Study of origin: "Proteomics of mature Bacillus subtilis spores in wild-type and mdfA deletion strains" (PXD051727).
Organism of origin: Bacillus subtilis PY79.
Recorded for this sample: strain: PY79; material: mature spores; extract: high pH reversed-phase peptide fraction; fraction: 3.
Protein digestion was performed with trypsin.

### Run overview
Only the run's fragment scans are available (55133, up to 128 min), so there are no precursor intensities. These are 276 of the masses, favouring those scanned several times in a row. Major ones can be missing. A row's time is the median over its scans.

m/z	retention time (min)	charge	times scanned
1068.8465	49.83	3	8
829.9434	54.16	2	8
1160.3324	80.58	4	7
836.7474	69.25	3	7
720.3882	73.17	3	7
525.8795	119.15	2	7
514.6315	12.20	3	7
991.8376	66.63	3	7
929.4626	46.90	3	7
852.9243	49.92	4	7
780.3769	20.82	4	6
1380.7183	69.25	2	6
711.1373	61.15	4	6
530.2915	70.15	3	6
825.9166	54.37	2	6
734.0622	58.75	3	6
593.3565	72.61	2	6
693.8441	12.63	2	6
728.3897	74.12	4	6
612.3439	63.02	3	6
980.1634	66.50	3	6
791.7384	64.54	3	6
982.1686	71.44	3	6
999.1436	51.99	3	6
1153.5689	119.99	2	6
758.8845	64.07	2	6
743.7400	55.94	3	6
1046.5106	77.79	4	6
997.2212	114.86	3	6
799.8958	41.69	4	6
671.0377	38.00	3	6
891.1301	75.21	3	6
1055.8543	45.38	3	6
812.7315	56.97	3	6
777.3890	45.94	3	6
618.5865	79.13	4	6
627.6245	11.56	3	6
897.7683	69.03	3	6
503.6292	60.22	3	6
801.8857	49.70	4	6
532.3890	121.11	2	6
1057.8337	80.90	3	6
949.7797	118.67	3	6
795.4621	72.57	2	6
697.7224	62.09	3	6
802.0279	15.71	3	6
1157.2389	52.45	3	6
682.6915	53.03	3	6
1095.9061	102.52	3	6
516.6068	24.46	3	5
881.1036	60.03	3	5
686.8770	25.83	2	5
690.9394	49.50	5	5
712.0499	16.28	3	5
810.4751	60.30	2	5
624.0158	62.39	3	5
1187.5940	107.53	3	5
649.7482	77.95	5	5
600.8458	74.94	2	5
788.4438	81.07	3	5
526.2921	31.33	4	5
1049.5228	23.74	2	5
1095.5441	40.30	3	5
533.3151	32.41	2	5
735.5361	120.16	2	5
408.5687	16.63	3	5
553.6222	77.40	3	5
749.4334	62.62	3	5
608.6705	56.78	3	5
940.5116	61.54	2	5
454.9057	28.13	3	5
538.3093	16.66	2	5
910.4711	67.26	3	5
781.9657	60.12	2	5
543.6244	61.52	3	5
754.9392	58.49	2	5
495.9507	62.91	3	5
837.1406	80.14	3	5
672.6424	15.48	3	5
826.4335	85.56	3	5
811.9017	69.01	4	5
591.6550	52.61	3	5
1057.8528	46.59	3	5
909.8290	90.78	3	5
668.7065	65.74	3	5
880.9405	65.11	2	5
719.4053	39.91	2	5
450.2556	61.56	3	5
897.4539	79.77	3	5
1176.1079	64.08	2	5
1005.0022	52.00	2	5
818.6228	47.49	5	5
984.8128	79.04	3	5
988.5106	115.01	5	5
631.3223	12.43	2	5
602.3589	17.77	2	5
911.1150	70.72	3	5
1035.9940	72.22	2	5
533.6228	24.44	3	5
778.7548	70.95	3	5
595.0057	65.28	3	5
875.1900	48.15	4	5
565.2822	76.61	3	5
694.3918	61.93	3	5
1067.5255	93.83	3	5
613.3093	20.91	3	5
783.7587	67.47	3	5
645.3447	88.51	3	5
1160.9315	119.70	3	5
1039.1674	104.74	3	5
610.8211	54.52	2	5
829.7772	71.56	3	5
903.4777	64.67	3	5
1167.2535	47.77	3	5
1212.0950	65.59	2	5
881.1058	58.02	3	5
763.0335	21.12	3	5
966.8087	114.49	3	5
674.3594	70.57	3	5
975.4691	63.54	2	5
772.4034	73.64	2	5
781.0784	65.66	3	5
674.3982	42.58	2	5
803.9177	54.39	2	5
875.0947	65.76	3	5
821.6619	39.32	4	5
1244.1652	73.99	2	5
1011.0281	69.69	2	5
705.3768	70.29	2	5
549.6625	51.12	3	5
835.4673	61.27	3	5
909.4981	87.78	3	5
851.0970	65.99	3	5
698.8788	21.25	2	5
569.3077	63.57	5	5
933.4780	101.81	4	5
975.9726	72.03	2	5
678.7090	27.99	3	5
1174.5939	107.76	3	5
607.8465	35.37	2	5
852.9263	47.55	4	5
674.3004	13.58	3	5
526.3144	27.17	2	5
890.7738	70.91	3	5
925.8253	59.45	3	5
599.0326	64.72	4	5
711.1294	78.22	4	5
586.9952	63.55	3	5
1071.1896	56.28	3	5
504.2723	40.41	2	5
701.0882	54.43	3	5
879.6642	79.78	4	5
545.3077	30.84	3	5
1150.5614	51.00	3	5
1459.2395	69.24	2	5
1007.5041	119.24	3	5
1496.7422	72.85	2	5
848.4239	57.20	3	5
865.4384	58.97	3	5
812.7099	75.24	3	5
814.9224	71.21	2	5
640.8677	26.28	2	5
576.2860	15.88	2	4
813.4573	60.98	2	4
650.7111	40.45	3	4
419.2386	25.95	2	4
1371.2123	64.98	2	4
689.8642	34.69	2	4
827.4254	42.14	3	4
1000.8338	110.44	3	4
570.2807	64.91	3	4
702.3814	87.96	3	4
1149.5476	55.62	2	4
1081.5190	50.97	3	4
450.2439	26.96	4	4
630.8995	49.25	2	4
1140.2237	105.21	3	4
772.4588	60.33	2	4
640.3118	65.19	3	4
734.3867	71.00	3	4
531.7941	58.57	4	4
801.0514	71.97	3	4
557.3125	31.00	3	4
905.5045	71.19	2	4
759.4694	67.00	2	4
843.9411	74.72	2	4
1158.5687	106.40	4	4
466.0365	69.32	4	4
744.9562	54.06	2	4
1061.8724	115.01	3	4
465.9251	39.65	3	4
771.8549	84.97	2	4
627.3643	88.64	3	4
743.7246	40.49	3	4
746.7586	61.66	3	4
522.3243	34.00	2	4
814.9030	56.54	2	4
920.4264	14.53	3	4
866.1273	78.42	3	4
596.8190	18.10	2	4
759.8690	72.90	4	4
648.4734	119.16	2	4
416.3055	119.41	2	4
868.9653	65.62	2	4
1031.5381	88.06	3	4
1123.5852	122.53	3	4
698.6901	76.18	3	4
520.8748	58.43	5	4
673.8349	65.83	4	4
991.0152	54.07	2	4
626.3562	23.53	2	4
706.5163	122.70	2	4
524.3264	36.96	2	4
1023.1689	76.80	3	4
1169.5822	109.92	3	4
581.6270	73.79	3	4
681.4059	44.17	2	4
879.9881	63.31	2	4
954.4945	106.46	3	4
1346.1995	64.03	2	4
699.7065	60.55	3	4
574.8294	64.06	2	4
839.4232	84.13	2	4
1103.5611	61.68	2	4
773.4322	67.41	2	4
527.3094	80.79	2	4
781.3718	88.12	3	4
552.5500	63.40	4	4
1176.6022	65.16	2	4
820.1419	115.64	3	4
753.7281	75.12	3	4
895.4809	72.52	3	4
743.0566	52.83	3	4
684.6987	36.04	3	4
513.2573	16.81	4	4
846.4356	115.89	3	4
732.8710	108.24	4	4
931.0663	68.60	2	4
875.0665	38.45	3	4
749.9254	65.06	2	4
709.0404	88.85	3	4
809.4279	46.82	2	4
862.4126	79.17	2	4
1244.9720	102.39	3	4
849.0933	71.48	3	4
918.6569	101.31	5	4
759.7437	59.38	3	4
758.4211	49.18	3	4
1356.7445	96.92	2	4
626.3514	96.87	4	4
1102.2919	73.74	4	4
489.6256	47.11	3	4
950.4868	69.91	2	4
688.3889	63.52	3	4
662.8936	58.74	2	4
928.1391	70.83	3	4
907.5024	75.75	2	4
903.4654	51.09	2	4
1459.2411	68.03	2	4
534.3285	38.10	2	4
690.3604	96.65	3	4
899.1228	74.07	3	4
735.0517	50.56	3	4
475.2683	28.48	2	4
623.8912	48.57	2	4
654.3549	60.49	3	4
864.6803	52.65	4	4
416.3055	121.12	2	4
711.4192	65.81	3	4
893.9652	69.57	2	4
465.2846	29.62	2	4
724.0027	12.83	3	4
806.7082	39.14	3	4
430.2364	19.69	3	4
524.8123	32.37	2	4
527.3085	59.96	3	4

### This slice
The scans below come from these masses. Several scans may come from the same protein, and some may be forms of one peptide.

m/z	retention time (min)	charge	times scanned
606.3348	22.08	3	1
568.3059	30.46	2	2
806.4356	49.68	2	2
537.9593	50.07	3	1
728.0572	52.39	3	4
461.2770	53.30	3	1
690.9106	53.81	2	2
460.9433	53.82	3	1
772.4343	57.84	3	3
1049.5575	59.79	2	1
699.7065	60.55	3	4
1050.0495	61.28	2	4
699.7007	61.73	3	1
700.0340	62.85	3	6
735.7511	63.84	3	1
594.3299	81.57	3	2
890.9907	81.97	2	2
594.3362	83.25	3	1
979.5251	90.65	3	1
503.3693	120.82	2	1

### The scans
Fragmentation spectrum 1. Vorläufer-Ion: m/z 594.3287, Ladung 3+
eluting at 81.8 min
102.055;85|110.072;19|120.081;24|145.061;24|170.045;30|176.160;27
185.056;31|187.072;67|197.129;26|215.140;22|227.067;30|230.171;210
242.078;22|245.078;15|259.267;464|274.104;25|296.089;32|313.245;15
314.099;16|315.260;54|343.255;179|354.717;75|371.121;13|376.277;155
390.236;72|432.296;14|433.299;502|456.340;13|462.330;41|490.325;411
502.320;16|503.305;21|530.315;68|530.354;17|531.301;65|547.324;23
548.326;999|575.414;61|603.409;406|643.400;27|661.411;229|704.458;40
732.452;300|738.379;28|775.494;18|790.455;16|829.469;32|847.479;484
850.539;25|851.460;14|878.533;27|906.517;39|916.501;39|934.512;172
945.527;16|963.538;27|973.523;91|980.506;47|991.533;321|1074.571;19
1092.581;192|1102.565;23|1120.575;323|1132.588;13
Annotated peaks: 548.326: y3+, 433.299: y2+, 847.479: b5+, 490.325: b2+, 603.409: b3+, 1120.575: b8+, 991.533: b7+, 732.452: b4+, 661.411: y4+, 230.171: cleaved tag, 1092.581: a8+, 343.255: b1+, 934.512: b6+, 376.277: y1+, 973.523: b7-H2O+, 102.055: immonium E, 530.315: y3-H2O+, 187.072: GE internal, 531.301: y3-NH3+, 575.414: a3+, 315.260: a1+, 462.330: a2+, 704.458: a4+, 906.517: a6+, 916.501: b6-H2O+, 829.469: b5-H2O+, 227.067: ED-H2O internal, 963.538: a7+, 643.400: y4-H2O+, 274.104: SGE internal, 120.081: immonium F, 145.061: SG internal, 1102.565: b8-H2O+, 790.455: y5+, 245.078: ED internal
Sequences that fit:
#1 [+229.1629]-LFIEDSGELN[+0.9840]GK[+229.1629] (prob. 99%)

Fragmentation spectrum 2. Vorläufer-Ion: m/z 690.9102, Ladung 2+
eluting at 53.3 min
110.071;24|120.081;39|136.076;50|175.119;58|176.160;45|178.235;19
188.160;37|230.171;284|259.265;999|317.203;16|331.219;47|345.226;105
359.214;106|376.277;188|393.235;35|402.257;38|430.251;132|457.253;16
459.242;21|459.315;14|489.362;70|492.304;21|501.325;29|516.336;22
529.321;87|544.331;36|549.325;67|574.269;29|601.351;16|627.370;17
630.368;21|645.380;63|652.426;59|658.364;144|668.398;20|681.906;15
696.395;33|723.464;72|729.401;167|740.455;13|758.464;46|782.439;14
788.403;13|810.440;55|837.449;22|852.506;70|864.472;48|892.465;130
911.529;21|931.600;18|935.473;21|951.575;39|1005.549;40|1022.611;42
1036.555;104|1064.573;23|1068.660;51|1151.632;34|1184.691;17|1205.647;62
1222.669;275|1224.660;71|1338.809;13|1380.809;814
Annotated peaks: 230.171: cleaved tag, 376.277: y1+, 729.401: b5+, 658.364: b4+, 430.251: b2+, 892.465: b6+, 359.214: b1+, 529.321: b3+, 723.464: y4+, 489.362: y2+, 852.506: y5+, 652.426: y3+, 136.076: immonium Y, 864.472: a6+, 331.219: a1+, 1022.611: y7+, 1005.549: b7+, 951.575: y6+, 402.257: a2+, 501.325: a3+, 630.368: a4+, 681.906: prec-H2O++
Sequences that fit:
#1 [+229.1629]-EAVEAYIK[+229.1629] (prob. 99%)
Probably co-isolated: [+229.1629]-SNITIYDVAR [z=2] - 175.119: y1+, 345.226: y3+, 544.331: b3+, 645.380: b4+, 758.464: b5+, 837.449: y7+, 1036.555: b7+, 1064.573: y9+

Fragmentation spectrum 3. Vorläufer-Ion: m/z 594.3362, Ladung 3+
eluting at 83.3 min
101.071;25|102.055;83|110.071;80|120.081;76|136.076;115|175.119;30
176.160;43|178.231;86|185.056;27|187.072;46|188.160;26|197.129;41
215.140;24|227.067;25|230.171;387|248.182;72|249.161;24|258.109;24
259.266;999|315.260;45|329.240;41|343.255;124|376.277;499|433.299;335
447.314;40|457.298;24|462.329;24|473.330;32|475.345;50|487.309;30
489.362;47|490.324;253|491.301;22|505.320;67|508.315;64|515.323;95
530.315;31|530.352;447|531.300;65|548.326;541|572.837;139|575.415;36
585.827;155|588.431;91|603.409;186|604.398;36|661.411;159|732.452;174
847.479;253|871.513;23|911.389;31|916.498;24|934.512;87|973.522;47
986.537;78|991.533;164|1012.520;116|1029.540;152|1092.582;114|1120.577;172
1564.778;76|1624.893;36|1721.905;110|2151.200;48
Same precursor as scan 1. Shared peaks include that scan's b5+, b6+, b7+, b8+, y1+, y2+, y3+ and y4+.
Annotated peaks: 548.326: y3+, 376.277: y1+, 230.171: cleaved tag, 433.299: y2+, 847.479: b5+, 490.324: b2+, 603.409: b3+, 732.452: b4+, 1120.577: b8+, 991.533: b7+, 661.411: y4+, 343.255: b1+, 1092.582: a8+, 934.512: b6+, 102.055: immonium E, 120.081: immonium F, 531.300: y3-NH3+, 973.522: b7-H2O+, 187.072: GE internal, 315.260: a1+, 575.415: a3+, 530.315: y3-H2O+, 916.498: b6-H2O+, 462.329: a2+
Sequences that fit:
#1 [+229.1629]-LFIEDSGELN[+0.9840]GK[+229.1629] (prob. 90%)

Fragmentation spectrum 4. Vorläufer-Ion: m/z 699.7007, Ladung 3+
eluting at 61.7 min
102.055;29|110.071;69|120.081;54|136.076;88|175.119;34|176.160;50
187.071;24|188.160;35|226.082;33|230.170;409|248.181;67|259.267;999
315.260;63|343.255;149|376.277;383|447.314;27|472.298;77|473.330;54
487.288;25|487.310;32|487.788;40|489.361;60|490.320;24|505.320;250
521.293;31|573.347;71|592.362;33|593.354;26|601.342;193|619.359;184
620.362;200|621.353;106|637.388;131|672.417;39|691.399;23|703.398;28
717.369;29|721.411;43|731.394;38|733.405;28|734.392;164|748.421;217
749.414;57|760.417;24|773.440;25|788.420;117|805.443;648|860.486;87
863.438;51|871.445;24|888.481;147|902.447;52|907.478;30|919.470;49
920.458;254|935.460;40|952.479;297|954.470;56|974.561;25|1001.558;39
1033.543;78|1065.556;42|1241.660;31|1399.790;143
Annotated peaks: 805.443: b5+, 230.170: cleaved tag, 376.277: y1+, 952.479: b6+, 505.320: y2+, 748.421: b4+, 620.362: b3+, 619.359: y3+, 343.255: b1+, 888.481: b6-CH4SO+, 788.420: b5-NH3+, 136.076: immonium Y, 315.260: a1+, 902.447: y6-NH3+, 919.470: y6+, 1065.556: b7+, 935.460: b6-NH3+, 1001.558: b7-CH4SO+, 731.394: b4-NH3+, 592.362: a3+, 487.310: y2-H2O+, 102.055: immonium E, 733.405: y4+, 187.071: GE internal
Sequences that fit:
#1 [+229.1629]-LYNQGM[+15.9949]ILGENNEK[+229.1629] (prob. 90%)

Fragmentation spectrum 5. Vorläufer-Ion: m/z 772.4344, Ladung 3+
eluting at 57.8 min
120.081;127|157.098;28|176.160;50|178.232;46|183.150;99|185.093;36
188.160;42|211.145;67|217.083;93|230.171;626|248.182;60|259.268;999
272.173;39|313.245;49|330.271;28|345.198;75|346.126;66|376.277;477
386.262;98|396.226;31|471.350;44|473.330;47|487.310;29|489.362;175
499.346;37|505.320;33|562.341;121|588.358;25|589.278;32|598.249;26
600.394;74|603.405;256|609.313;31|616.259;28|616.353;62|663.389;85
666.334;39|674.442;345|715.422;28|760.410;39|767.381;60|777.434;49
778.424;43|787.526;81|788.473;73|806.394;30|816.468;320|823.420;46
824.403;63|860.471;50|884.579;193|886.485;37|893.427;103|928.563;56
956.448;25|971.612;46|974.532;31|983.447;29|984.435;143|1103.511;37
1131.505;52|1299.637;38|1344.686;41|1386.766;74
Annotated peaks: 230.171: cleaved tag, 376.277: y1+, 674.442: y4+, 816.468: b5+, 603.405: y3+, 884.579: y6+, 489.362: y2+, 217.083: b2+, 787.526: y5+, 600.394: EIK[+229.1629] internal, 788.473: a5+, 346.126: b3+, 971.612: y7+, 471.350: y2-H2O+, 1344.686: b11+, 396.226: PLAN internal, 715.422: DEIK[+229.1629] internal
Sequences that fit:
#1 TDEIK[+229.1629]PSGTGESPLANIK[+229.1629] (prob. 99%)

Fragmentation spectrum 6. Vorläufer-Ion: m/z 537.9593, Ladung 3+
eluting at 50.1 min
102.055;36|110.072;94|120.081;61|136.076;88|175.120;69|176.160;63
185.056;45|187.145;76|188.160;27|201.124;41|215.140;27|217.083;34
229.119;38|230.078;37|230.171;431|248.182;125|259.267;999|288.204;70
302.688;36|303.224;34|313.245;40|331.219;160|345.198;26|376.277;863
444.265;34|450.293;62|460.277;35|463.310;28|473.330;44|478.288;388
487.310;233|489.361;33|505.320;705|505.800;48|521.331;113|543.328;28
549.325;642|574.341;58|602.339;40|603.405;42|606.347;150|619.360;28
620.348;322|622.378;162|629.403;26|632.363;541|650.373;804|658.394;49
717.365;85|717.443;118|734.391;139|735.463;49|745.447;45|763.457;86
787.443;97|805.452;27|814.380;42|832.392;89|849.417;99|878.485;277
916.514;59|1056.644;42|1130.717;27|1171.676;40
Annotated peaks: 376.277: y1+, 650.373: b4+, 505.320: y2+, 549.325: b3+, 632.363: b4-H2O+, 230.171: cleaved tag, 478.288: b2+, 620.348: y3+, 878.485: b6+, 487.310: y2-H2O+, 622.378: a4+, 331.219: b1+, 734.391: y4+, 521.331: a3+, 849.417: y5+, 832.392: y5-NH3+, 763.457: b5+, 717.365: y4-NH3+, 187.145: TL-CO internal, 450.293: a2+, 120.081: immonium F, 735.463: a5+, 745.447: b5-H2O+, 201.124: LD-CO internal, 602.339: y3-H2O+, 229.119: LD internal, 230.078: DN internal, 102.055: immonium E, 460.277: b2-H2O+, 303.224: a1+, 215.140: TL internal
Sequences that fit:
#1 [+229.1629]-TFATLDNN[+0.9840]EK[+229.1629] (prob. 98%)

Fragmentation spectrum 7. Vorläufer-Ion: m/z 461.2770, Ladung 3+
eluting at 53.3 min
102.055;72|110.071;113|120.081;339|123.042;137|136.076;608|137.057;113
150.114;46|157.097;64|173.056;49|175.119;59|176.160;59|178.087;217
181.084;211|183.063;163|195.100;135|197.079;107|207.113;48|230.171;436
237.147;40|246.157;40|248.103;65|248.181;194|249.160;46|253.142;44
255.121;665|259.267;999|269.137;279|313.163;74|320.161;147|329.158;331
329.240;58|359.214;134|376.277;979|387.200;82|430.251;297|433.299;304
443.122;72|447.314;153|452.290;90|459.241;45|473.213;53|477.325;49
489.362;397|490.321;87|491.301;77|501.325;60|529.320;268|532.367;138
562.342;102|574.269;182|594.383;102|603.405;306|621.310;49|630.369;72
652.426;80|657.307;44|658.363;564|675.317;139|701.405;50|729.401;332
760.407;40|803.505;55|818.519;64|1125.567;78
Annotated peaks: 376.277: y1+, 136.076: immonium Y, 658.363: b4+, 230.171: cleaved tag, 489.362: y2+, 729.401: b5+, 430.251: b2+, 529.320: b3+, 359.214: b1+, 652.426: y3+, 102.055: immonium E, 630.369: a4+, 501.325: a3+, 701.405: a5+
Sequences that fit:
#1 [+229.1629]-EAVEAYIK[+229.1629] at M+1 (prob. 99%)

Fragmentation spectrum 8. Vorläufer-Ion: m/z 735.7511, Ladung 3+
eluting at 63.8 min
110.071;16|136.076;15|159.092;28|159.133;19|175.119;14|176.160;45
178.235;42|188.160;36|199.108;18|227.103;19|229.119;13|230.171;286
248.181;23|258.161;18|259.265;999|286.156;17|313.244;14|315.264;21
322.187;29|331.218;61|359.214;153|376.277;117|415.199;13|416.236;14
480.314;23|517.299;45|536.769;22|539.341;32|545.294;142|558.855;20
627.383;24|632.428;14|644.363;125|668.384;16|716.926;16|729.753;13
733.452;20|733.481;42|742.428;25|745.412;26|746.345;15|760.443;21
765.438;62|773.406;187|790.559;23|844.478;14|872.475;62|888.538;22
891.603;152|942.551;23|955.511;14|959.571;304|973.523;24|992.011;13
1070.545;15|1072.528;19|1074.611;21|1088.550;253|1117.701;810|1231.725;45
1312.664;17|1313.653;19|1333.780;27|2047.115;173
Annotated peaks: 1117.701: y6+, 230.171: cleaved tag, 1088.550: b7+, 773.406: b4+, 359.214: b1+, 891.603: y4+, 545.294: b2+, 644.363: b3+, 376.277: y1+, 872.475: b5+, 331.218: a1+, 517.299: a2+, 159.092: immonium W, 1333.780: y8+, 745.412: a4+, 742.428: PETGK[+229.1629] internal, 973.523: b6+, 790.559: y3+, 227.103: PE internal, 258.161: WV-CO internal, 199.108: PE-CO internal, 286.156: WV internal, 716.926: y9++, 1070.545: b7-H2O+, 955.511: b6-H2O+, 844.478: a5+, 415.199: WVE internal, 229.119: VE internal, 729.753: prec-H2O+++
Sequences that fit:
#1 [+229.1629]-EWVEVTDPETGK[+229.1629]K[+229.1629] (prob. 99%)

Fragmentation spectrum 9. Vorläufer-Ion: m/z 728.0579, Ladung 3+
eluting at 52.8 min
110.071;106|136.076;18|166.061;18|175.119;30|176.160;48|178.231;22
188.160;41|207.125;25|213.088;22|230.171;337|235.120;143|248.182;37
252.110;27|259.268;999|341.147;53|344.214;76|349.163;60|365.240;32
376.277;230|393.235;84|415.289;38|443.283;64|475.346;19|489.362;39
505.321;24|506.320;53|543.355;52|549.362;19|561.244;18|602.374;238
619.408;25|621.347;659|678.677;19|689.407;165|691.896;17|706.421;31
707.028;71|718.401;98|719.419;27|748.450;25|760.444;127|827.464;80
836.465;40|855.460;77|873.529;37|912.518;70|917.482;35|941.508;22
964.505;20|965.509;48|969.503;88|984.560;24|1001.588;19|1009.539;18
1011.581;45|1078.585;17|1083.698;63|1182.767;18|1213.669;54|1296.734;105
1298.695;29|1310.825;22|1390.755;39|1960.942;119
Annotated peaks: 621.347: b3+, 230.171: cleaved tag, 602.374: y3+, 376.277: y1+, 689.407: y4+, 235.120: PH internal, 760.444: y5+, 110.071: immonium H, 718.401: b4+, 969.503: b6+, 393.235: b1+, 827.464: a5+, 855.460: b5+, 349.163: PHN internal, 1213.669: y9+, 506.320: b2+, 341.147: PDQ internal, 873.529: y6+, 365.240: a1+, 252.110: HN internal, 207.125: PH-CO internal, 984.560: y7-NH3+, 505.321: y2+, 213.088: DP internal, 941.508: a6+, 1001.588: y7+, 561.244: PHNPD internal, 136.076: immonium Y
Sequences that fit:
#1 [+229.1629]-YIDPHNPDQLASPEK[+229.1629] (prob. 99%)

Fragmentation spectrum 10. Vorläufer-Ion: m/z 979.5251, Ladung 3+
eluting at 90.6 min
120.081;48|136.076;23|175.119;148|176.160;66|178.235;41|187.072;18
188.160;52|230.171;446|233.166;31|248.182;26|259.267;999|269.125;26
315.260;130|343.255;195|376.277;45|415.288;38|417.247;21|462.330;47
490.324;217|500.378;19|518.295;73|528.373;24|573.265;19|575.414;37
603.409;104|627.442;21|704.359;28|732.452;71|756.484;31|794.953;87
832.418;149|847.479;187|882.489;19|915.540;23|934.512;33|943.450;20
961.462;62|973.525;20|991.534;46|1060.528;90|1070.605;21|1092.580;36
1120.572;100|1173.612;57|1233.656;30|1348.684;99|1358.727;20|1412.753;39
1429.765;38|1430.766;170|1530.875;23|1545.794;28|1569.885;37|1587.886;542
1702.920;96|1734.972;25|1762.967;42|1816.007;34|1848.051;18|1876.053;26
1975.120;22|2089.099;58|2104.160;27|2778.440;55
Annotated peaks: 1587.886: y13+, 230.171: cleaved tag, 490.324: b2+, 343.255: b1+, 847.479: b5+, 832.418: y8+, 175.119: y1+, 315.260: a1+, 603.409: b3+, 1120.572: b8+, 1348.684: b10+, 1702.920: y14+, 1060.528: y10+, 518.295: y4+, 732.452: b4+, 961.462: y9+, 2089.099: y18+, 1173.612: y11+, 120.081: immonium F, 462.330: a2+, 991.534: b7+, 1762.967: b12+, 415.288: GK[+229.1629] internal, 1569.885: y13-H2O+, 575.414: a3+, 1092.580: a8+, 1816.007: y15+, 934.512: b6+, 1233.656: b9+, 704.359: y6+, 2104.160: b15+, 1876.053: b13+, 1734.972: a12+, 528.373: GK[+229.1629]I internal, 1530.875: y12+, 1975.120: b14+, 417.247: y3+, 627.442: GK[+229.1629]IV internal, 973.525: prec-NH3+++, 943.450: y9-H2O+, 1848.051: a13+, 187.072: GE internal
Sequences that fit:
#1 [+229.1629]-LFIEDSGELN[+0.9840]GK[+229.1629]IVEGAGETLER at M+1 (prob. 90%)

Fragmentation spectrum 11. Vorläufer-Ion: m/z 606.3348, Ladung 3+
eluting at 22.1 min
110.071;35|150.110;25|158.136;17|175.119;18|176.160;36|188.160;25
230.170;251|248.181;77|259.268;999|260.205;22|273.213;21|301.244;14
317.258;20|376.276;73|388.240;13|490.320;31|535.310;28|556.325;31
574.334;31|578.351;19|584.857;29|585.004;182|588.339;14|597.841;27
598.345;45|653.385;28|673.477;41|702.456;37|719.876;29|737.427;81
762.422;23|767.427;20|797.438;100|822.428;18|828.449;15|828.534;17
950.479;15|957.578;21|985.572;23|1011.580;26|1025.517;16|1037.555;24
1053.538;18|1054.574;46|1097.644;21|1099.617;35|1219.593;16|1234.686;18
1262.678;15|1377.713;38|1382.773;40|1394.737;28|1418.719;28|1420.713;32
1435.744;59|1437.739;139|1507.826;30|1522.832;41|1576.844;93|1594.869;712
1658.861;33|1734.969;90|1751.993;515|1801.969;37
Annotated peaks: 230.170: cleaved tag, 376.276: y1+, 1382.773: y7+, 1099.617: b6-CH4SO+, 490.320: y2+, 653.385: y3+, 985.572: b5-CH4SO+, 767.427: y4+, 1025.517: y6+, 1262.678: b7-CH4SO+
Sequences that fit:
#1 [+229.1629]-GM[+15.9949]K[+229.1629]EENYNK[+229.1629] at M+1 (prob. 90%)

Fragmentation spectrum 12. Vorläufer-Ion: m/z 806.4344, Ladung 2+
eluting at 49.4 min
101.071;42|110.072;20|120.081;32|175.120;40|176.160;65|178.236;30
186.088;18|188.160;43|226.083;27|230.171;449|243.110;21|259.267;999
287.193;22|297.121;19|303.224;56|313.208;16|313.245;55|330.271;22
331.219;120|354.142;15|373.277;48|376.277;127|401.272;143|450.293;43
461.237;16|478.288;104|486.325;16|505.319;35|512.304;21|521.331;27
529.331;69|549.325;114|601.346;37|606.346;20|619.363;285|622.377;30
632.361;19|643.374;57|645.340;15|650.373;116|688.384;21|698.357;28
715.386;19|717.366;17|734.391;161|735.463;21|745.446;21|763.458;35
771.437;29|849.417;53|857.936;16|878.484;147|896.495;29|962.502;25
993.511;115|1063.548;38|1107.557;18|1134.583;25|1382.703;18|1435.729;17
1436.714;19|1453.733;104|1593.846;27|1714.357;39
The same neutral mass as scan 6, in a different charge state. A modification may sit on another residue here, which would move the fragments between the two sites. The peaks in common include scan 6's b3+, b4+, b5+, b6+, y1+, y2+, y4+ and y5+.
Annotated peaks: 230.171: cleaved tag, 619.363: y3+, 734.391: y4+, 878.484: b6+, 376.277: y1+, 331.219: b1+, 650.373: b4+, 993.511: b7+, 549.325: b3+, 478.288: b2+, 303.224: a1+, 849.417: y5+, 450.293: a2+, 1063.548: y7+, 763.458: b5+, 505.319: y2+, 120.081: immonium F, 622.377: a4+, 521.331: a3+, 962.502: y6+, 1134.583: y8+, 735.463: a5+, 745.446: b5-H2O+, 632.361: b4-H2O+, 1107.557: b8+, 717.366: y4-NH3+
Sequences that fit:
#1 [+229.1629]-TFATLDN[+0.9840]NEK[+229.1629] (prob. 99%)

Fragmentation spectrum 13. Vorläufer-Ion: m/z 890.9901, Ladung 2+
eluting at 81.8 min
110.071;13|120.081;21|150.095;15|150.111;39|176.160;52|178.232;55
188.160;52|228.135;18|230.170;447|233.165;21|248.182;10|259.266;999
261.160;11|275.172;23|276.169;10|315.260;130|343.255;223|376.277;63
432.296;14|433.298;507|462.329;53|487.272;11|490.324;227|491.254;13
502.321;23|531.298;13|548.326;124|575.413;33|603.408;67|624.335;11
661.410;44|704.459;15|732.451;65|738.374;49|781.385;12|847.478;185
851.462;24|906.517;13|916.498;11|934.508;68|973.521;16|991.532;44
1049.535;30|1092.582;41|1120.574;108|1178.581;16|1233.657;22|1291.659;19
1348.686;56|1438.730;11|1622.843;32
The same neutral mass as scan 1, in a different charge state and at about the same time. The peaks in common include scan 1's b5+, b6+, b7+, b8+, y1+, y2+, y3+ and y4+.
Annotated peaks: 433.298: y2+, 230.170: cleaved tag, 490.324: b2+, 343.255: b1+, 847.478: b5+, 315.260: a1+, 548.326: y3+, 1120.574: b8+, 934.508: b6+, 603.408: b3+, 732.451: b4+, 376.277: y1+, 1348.686: b10+, 462.329: a2+, 991.532: b7+, 661.410: y4+, 1092.582: a8+, 575.413: a3+, 1049.535: y8+, 1233.657: b9+, 120.081: immonium F, 233.165: FI-CO internal, 1291.659: y10+, 1178.581: y9+, 973.521: b7-H2O+, 704.459: a4+, 531.298: y3-NH3+, 906.517: a6+, 261.160: FI internal, 916.498: b6-H2O+, 1438.730: y11+
Sequences that fit:
#1 [+229.1629]-LFIEDSGELN[+0.9840]GK[+229.1629] (prob. 99%)

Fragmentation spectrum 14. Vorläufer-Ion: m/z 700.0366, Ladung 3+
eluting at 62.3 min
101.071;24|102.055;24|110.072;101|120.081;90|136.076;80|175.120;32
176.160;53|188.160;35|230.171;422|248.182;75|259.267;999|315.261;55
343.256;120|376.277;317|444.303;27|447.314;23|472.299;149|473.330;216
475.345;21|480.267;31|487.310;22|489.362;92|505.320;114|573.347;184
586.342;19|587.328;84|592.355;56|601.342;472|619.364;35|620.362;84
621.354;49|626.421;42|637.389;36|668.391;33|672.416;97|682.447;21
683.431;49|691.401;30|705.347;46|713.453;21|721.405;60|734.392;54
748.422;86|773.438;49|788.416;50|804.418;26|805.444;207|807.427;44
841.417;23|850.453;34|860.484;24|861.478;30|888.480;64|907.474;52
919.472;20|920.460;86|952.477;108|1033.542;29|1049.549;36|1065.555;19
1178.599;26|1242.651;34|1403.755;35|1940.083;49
Compared with scan 4, the neutral mass is about 1.01 Da heavier. Shared peaks include that scan's b3+, b4+, b5+, b6+, b7+, y1+, y2+ and y3+. Moved by the same mass: that scan's y6+ to 920.460.
Annotated peaks: 230.171: cleaved tag, 376.277: y1+, 805.444: b5+, 343.256: b1+, 505.320: y2+, 952.477: b6+, 920.460: y6+, 748.422: b4+, 620.362: b3+, 136.076: immonium Y, 888.480: b6-CH4SO+, 315.261: a1+, 734.392: y4+, 788.416: b5-NH3+, 1049.549: prec++, 619.364: y3+, 1033.542: y7+, 102.055: immonium E, 101.071: immonium Q, 487.310: y2-H2O+, 1065.555: b7+
Sequences that fit:
#1 [+229.1629]-LYNQGM[+15.9949]ILGEN[+0.9840]NEK[+229.1629] (prob. 90%)
#2 [+229.1629]-LYNQGM[+15.9949]ILGENN[+0.9840]EK[+229.1629] (prob. 5%)

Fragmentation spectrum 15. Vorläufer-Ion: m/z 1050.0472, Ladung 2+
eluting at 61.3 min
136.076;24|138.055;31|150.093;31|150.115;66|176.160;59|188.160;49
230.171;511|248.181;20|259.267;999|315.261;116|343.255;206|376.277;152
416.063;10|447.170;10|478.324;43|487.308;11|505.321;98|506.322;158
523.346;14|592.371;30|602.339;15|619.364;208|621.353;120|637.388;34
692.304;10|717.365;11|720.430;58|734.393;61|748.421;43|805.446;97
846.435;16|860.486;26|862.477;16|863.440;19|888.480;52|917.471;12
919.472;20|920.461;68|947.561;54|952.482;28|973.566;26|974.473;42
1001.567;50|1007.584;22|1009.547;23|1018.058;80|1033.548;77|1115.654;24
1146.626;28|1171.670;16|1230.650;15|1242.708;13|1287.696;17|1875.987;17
Annotated peaks: 230.171: cleaved tag, 619.364: y3+, 343.255: b1+, 506.322: b2+, 376.277: y1+, 315.261: a1+, 505.321: y2+, 805.446: b5+, 1033.548: y7+, 920.461: y6+, 734.393: y4+, 720.430: a4+, 888.480: b6-CH4SO+, 1001.567: b7-CH4SO+, 478.324: a2+, 748.421: b4+, 592.371: a3+, 1146.626: y8+, 952.482: b6+, 136.076: immonium Y, 863.440: y5+, 1171.670: b9-CH4SO+, 602.339: y3-NH3+, 717.365: y4-NH3+, 487.308: y2-H2O+, 447.170: NQGM[+15.9949] internal
Sequences that fit:
#1 [+229.1629]-LYNQGM[+15.9949]ILGEN[+0.9840]NEK[+229.1629] at M+1 (prob. 90%)

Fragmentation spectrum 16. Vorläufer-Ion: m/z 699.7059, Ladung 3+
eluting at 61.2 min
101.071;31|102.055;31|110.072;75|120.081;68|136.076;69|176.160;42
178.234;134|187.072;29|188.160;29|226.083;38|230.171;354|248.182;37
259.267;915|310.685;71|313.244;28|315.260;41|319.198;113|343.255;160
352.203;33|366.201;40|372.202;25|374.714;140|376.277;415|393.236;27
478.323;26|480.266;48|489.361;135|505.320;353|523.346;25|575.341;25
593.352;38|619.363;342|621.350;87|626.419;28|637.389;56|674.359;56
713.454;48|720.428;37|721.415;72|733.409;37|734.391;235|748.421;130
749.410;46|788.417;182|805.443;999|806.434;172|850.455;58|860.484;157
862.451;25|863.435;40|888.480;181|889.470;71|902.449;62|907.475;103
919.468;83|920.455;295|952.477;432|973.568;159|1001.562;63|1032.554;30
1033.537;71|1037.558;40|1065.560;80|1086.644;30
Same precursor as scan 4. The peaks in common include scan 4's b5+, b6+, b7+, y1+, y2+, y3+, y4+ and y6+.
Annotated peaks: 805.443: b5+, 952.477: b6+, 376.277: y1+, 230.171: cleaved tag, 505.320: y2+, 619.363: y3+, 788.417: b5-NH3+, 888.480: b6-CH4SO+, 343.255: b1+, 748.421: b4+, 919.468: y6+, 1065.560: b7+, 136.076: immonium Y, 1001.562: b7-CH4SO+, 902.449: y6-NH3+, 315.260: a1+, 720.428: a4+, 733.409: y4+, 101.071: immonium Q, 102.055: immonium E, 1032.554: y7+, 187.072: GE internal, 478.323: a2+, 862.451: y5+
Sequences that fit:
#1 [+229.1629]-LYNQGM[+15.9949]ILGENNEK[+229.1629] (prob. 99%)

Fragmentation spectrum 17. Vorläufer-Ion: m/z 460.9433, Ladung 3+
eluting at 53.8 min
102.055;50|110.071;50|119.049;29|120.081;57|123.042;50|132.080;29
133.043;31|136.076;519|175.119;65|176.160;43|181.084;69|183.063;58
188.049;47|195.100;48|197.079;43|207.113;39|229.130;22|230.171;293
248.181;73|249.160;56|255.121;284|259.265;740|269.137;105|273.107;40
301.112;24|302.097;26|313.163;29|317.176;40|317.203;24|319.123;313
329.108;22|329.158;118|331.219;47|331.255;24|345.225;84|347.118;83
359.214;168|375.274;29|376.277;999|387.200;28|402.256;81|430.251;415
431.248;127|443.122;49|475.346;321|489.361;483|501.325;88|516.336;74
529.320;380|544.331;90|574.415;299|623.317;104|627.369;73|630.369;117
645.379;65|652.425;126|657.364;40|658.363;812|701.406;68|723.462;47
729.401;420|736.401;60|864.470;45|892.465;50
The same neutral mass as scan 2, in a different charge state and at about the same time. Recurring here: that scan's b3+, b4+, b5+, b6+, y1+, y2+, y3+ and y4+.
Annotated peaks: 376.277: y1+, 658.363: b4+, 136.076: immonium Y, 489.361: y2+, 729.401: b5+, 430.251: b2+, 529.320: b3+, 230.171: cleaved tag, 359.214: b1+, 652.425: y3+, 630.369: a4+, 501.325: a3+, 402.256: a2+, 701.406: a5+, 892.465: b6+, 102.055: immonium E, 723.462: y4+, 331.219: a1+, 864.470: a6+
Sequences that fit:
#1 [+229.1629]-EAVEAYIK[+229.1629] (prob. 99%)

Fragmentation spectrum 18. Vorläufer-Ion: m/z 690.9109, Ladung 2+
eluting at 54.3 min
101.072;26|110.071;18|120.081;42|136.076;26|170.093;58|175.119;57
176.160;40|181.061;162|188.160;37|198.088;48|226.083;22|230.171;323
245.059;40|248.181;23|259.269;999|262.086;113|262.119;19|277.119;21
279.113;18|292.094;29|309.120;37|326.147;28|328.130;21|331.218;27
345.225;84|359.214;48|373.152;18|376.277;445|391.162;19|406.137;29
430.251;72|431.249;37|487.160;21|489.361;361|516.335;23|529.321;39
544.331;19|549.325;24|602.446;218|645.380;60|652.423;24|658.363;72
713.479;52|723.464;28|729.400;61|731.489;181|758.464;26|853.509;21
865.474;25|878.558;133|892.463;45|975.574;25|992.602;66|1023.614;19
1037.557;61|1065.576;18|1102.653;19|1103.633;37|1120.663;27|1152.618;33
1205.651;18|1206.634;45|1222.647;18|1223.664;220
Same neutral mass as scan 17, at another charge and at about the same time. The peaks in common include scan 17's b3+, b4+, b5+, b6+, y1+, y2+, y3+ and y4+.
Annotated peaks: 376.277: y1+, 489.361: y2+, 230.171: cleaved tag, 658.363: b4+, 430.251: b2+, 729.400: b5+, 359.214: b1+, 892.463: b6+, 529.321: b3+, 723.464: y4+, 331.218: a1+, 136.076: immonium Y, 652.423: y3+
Sequences that fit:
#1 [+229.1629]-EAVEAYIK[+229.1629] (prob. 99%)
Probably co-isolated: [+229.1629]-SNITIYDVAR [z=2] - 175.119: y1+, 345.225: y3+, 431.249: b2+, 544.331: b3+, 645.380: b4+, 758.464: b5+

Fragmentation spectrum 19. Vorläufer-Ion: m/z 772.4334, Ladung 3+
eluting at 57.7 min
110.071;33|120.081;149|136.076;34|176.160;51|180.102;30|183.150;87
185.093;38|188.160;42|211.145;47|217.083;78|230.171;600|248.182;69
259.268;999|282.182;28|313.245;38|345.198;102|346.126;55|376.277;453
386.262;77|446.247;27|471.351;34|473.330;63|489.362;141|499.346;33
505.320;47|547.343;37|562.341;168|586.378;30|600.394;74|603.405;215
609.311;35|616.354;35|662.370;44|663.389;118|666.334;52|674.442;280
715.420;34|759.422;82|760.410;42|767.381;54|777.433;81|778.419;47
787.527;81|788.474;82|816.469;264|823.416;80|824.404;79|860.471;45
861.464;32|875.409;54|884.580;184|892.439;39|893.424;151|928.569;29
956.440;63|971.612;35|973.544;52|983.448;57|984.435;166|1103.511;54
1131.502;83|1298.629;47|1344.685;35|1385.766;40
Same precursor as scan 5 and at about the same time. Shared peaks include that scan's b11+, y1+, y2+, y3+, y4+, y5+, y6+ and y7+.
Annotated peaks: 230.171: cleaved tag, 376.277: y1+, 674.442: y4+, 816.469: b5+, 603.405: y3+, 884.580: y6+, 489.362: y2+, 788.474: a5+, 787.527: y5+, 217.083: b2+, 600.394: EIK[+229.1629] internal, 346.126: b3+, 1344.685: b11+, 971.612: y7+, 715.420: DEIK[+229.1629] internal, 471.351: y2-H2O+, 586.378: y3-NH3+, 282.182: PLA internal
Sequences that fit:
#1 TDEIK[+229.1629]PSGTGESPLANIK[+229.1629] (prob. 99%)

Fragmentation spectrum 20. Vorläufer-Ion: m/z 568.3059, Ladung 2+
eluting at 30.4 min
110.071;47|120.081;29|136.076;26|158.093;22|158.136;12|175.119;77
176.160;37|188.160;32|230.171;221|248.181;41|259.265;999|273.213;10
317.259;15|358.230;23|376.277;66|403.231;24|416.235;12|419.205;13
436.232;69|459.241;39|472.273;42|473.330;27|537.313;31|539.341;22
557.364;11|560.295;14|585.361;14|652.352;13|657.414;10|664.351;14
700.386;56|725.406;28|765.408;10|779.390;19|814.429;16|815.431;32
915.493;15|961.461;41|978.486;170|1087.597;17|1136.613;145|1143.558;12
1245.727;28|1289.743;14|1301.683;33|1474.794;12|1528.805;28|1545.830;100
Annotated peaks: 230.171: cleaved tag, 175.119: y1+, 436.232: y3+, 700.386: b4+, 472.273: b2+, 120.081: immonium F, 358.230: b1+, 158.093: y1-NH3+, 814.429: b5+, 585.361: b3+, 419.205: y3-NH3+, 557.364: a3+
Sequences that fit:
#1 [+229.1629]-QNIDNFR (prob. 90%)

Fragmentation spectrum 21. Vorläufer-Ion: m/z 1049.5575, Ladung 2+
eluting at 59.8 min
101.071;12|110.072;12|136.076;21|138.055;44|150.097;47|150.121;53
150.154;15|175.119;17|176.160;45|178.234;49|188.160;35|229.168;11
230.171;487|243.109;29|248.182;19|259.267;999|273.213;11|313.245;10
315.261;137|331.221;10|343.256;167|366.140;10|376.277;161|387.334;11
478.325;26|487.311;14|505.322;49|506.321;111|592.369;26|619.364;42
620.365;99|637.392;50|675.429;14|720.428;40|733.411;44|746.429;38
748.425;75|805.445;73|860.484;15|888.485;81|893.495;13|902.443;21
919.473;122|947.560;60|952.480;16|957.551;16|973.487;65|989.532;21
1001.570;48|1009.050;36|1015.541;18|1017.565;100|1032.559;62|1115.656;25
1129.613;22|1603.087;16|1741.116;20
Annotated peaks: 230.171: cleaved tag, 343.256: b1+, 376.277: y1+, 315.261: a1+, 919.473: y6+, 506.321: b2+, 620.365: b3+, 888.485: b6-CH4SO+, 748.425: b4+, 805.445: b5+, 1032.559: y7+, 505.322: y2+, 1001.570: b7-CH4SO+, 733.411: y4+, 619.364: y3+, 720.428: a4+, 592.369: a3+, 478.325: a2+, 902.443: y6-NH3+, 136.076: immonium Y, 1015.541: y7-NH3+, 952.480: b6+, 487.311: y2-H2O+, 101.071: immonium Q
Sequences that fit:
#1 [+229.1629]-LYNQGM[+15.9949]ILGENNEK[+229.1629] at M+1 (prob. 99%)

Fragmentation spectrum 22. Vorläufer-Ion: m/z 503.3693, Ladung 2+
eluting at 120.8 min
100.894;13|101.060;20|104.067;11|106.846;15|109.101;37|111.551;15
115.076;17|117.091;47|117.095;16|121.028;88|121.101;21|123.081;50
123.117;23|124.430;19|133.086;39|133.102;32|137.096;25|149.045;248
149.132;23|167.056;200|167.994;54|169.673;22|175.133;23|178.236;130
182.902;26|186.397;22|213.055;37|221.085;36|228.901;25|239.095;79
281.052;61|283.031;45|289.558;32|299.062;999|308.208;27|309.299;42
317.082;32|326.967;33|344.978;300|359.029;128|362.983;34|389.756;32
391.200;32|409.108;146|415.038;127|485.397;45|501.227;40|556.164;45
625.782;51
Annotated peaks: no assignments
Sequences that fit: unidentified

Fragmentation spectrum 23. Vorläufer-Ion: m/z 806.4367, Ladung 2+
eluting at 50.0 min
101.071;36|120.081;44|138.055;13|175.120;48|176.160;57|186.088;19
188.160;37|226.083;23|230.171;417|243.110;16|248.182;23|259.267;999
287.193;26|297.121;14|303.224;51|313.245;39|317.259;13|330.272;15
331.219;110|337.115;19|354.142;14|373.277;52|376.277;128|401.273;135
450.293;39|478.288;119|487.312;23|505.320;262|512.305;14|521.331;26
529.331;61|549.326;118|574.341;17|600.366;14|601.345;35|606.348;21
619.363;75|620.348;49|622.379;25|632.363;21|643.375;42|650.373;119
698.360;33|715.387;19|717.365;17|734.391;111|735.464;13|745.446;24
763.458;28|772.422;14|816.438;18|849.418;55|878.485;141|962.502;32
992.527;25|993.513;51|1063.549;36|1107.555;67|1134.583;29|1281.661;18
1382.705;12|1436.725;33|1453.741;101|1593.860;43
The same neutral mass as scan 6, in a different charge state and at about the same time. Recurring here: scan 6's b4+, b5+, b6+, y1+, y2+, y3+, y4+ and y5+.
Annotated peaks: 230.171: cleaved tag, 505.320: y2+, 878.485: b6+, 376.277: y1+, 478.288: b2+, 650.373: b4+, 549.326: b3+, 734.391: y4+, 331.219: b1+, 1107.555: b8+, 849.418: y5+, 303.224: a1+, 620.348: y3+, 120.081: immonium F, 450.293: a2+, 1063.549: y7+, 962.502: y6+, 1134.583: y8+, 763.458: b5+, 521.331: a3+, 622.379: a4+, 992.527: b7+, 745.446: b5-H2O+, 487.312: y2-H2O+, 632.363: b4-H2O+, 1281.661: y9+, 717.365: y4-NH3+, 735.464: a5+
Sequences that fit:
#1 [+229.1629]-TFATLDNN[+0.9840]EK[+229.1629] (prob. 60%)
#2 [+229.1629]-TFATLDN[+0.9840]NEK[+229.1629] (prob. 40%)

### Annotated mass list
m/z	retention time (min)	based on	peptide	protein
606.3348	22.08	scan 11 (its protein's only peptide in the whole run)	[+229.1629]-GM[+15.9949]K[+229.1629]EENYNK[+229.1629] at M+1	dppE (rests on one peptide)
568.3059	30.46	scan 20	[+229.1629]-QNIDNFR	leuS
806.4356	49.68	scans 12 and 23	[+229.1629]-TFATLDN[+0.9840]NEK[+229.1629]	leuS
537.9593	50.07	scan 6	[+229.1629]-TFATLDNN[+0.9840]EK[+229.1629]	leuS
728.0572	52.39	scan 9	[+229.1629]-YIDPHNPDQLASPEK[+229.1629]	leuS
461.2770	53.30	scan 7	[+229.1629]-EAVEAYIK[+229.1629] at M+1	leuS
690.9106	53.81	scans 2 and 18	[+229.1629]-EAVEAYIK[+229.1629]	leuS
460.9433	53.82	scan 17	[+229.1629]-EAVEAYIK[+229.1629]	leuS
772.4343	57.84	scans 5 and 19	TDEIK[+229.1629]PSGTGESPLANIK[+229.1629]	leuS
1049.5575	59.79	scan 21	[+229.1629]-LYNQGM[+15.9949]ILGENNEK[+229.1629] at M+1	leuS
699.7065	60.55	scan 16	[+229.1629]-LYNQGM[+15.9949]ILGENNEK[+229.1629]	leuS
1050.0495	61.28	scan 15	[+229.1629]-LYNQGM[+15.9949]ILGEN[+0.9840]NEK[+229.1629] at M+1	leuS
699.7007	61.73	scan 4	[+229.1629]-LYNQGM[+15.9949]ILGENNEK[+229.1629]	leuS
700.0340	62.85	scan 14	[+229.1629]-LYNQGM[+15.9949]ILGEN[+0.9840]NEK[+229.1629] (site uncertain)	leuS
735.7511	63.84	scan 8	[+229.1629]-EWVEVTDPETGK[+229.1629]K[+229.1629]	leuS
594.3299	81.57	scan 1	[+229.1629]-LFIEDSGELN[+0.9840]GK[+229.1629]	leuS
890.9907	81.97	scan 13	[+229.1629]-LFIEDSGELN[+0.9840]GK[+229.1629]	leuS
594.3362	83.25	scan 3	[+229.1629]-LFIEDSGELN[+0.9840]GK[+229.1629]	leuS
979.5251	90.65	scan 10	[+229.1629]-LFIEDSGELN[+0.9840]GK[+229.1629]IVEGAGETLER at M+1	leuS
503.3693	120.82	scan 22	not assigned	-

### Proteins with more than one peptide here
- Scans 1, 2, 3, 4, 5, 6, 7, 8, 9, 10, 12, 13, 14, 15, 16, 17, 18, 19, 20, 21 and 23: 9 peptides of Leucine--tRNA ligase (leuS, P36430). These scans cover residues 21-30, 102-108, 276-283, 452-482, 503-517, 563-576 and 633-655 of its 804 residues.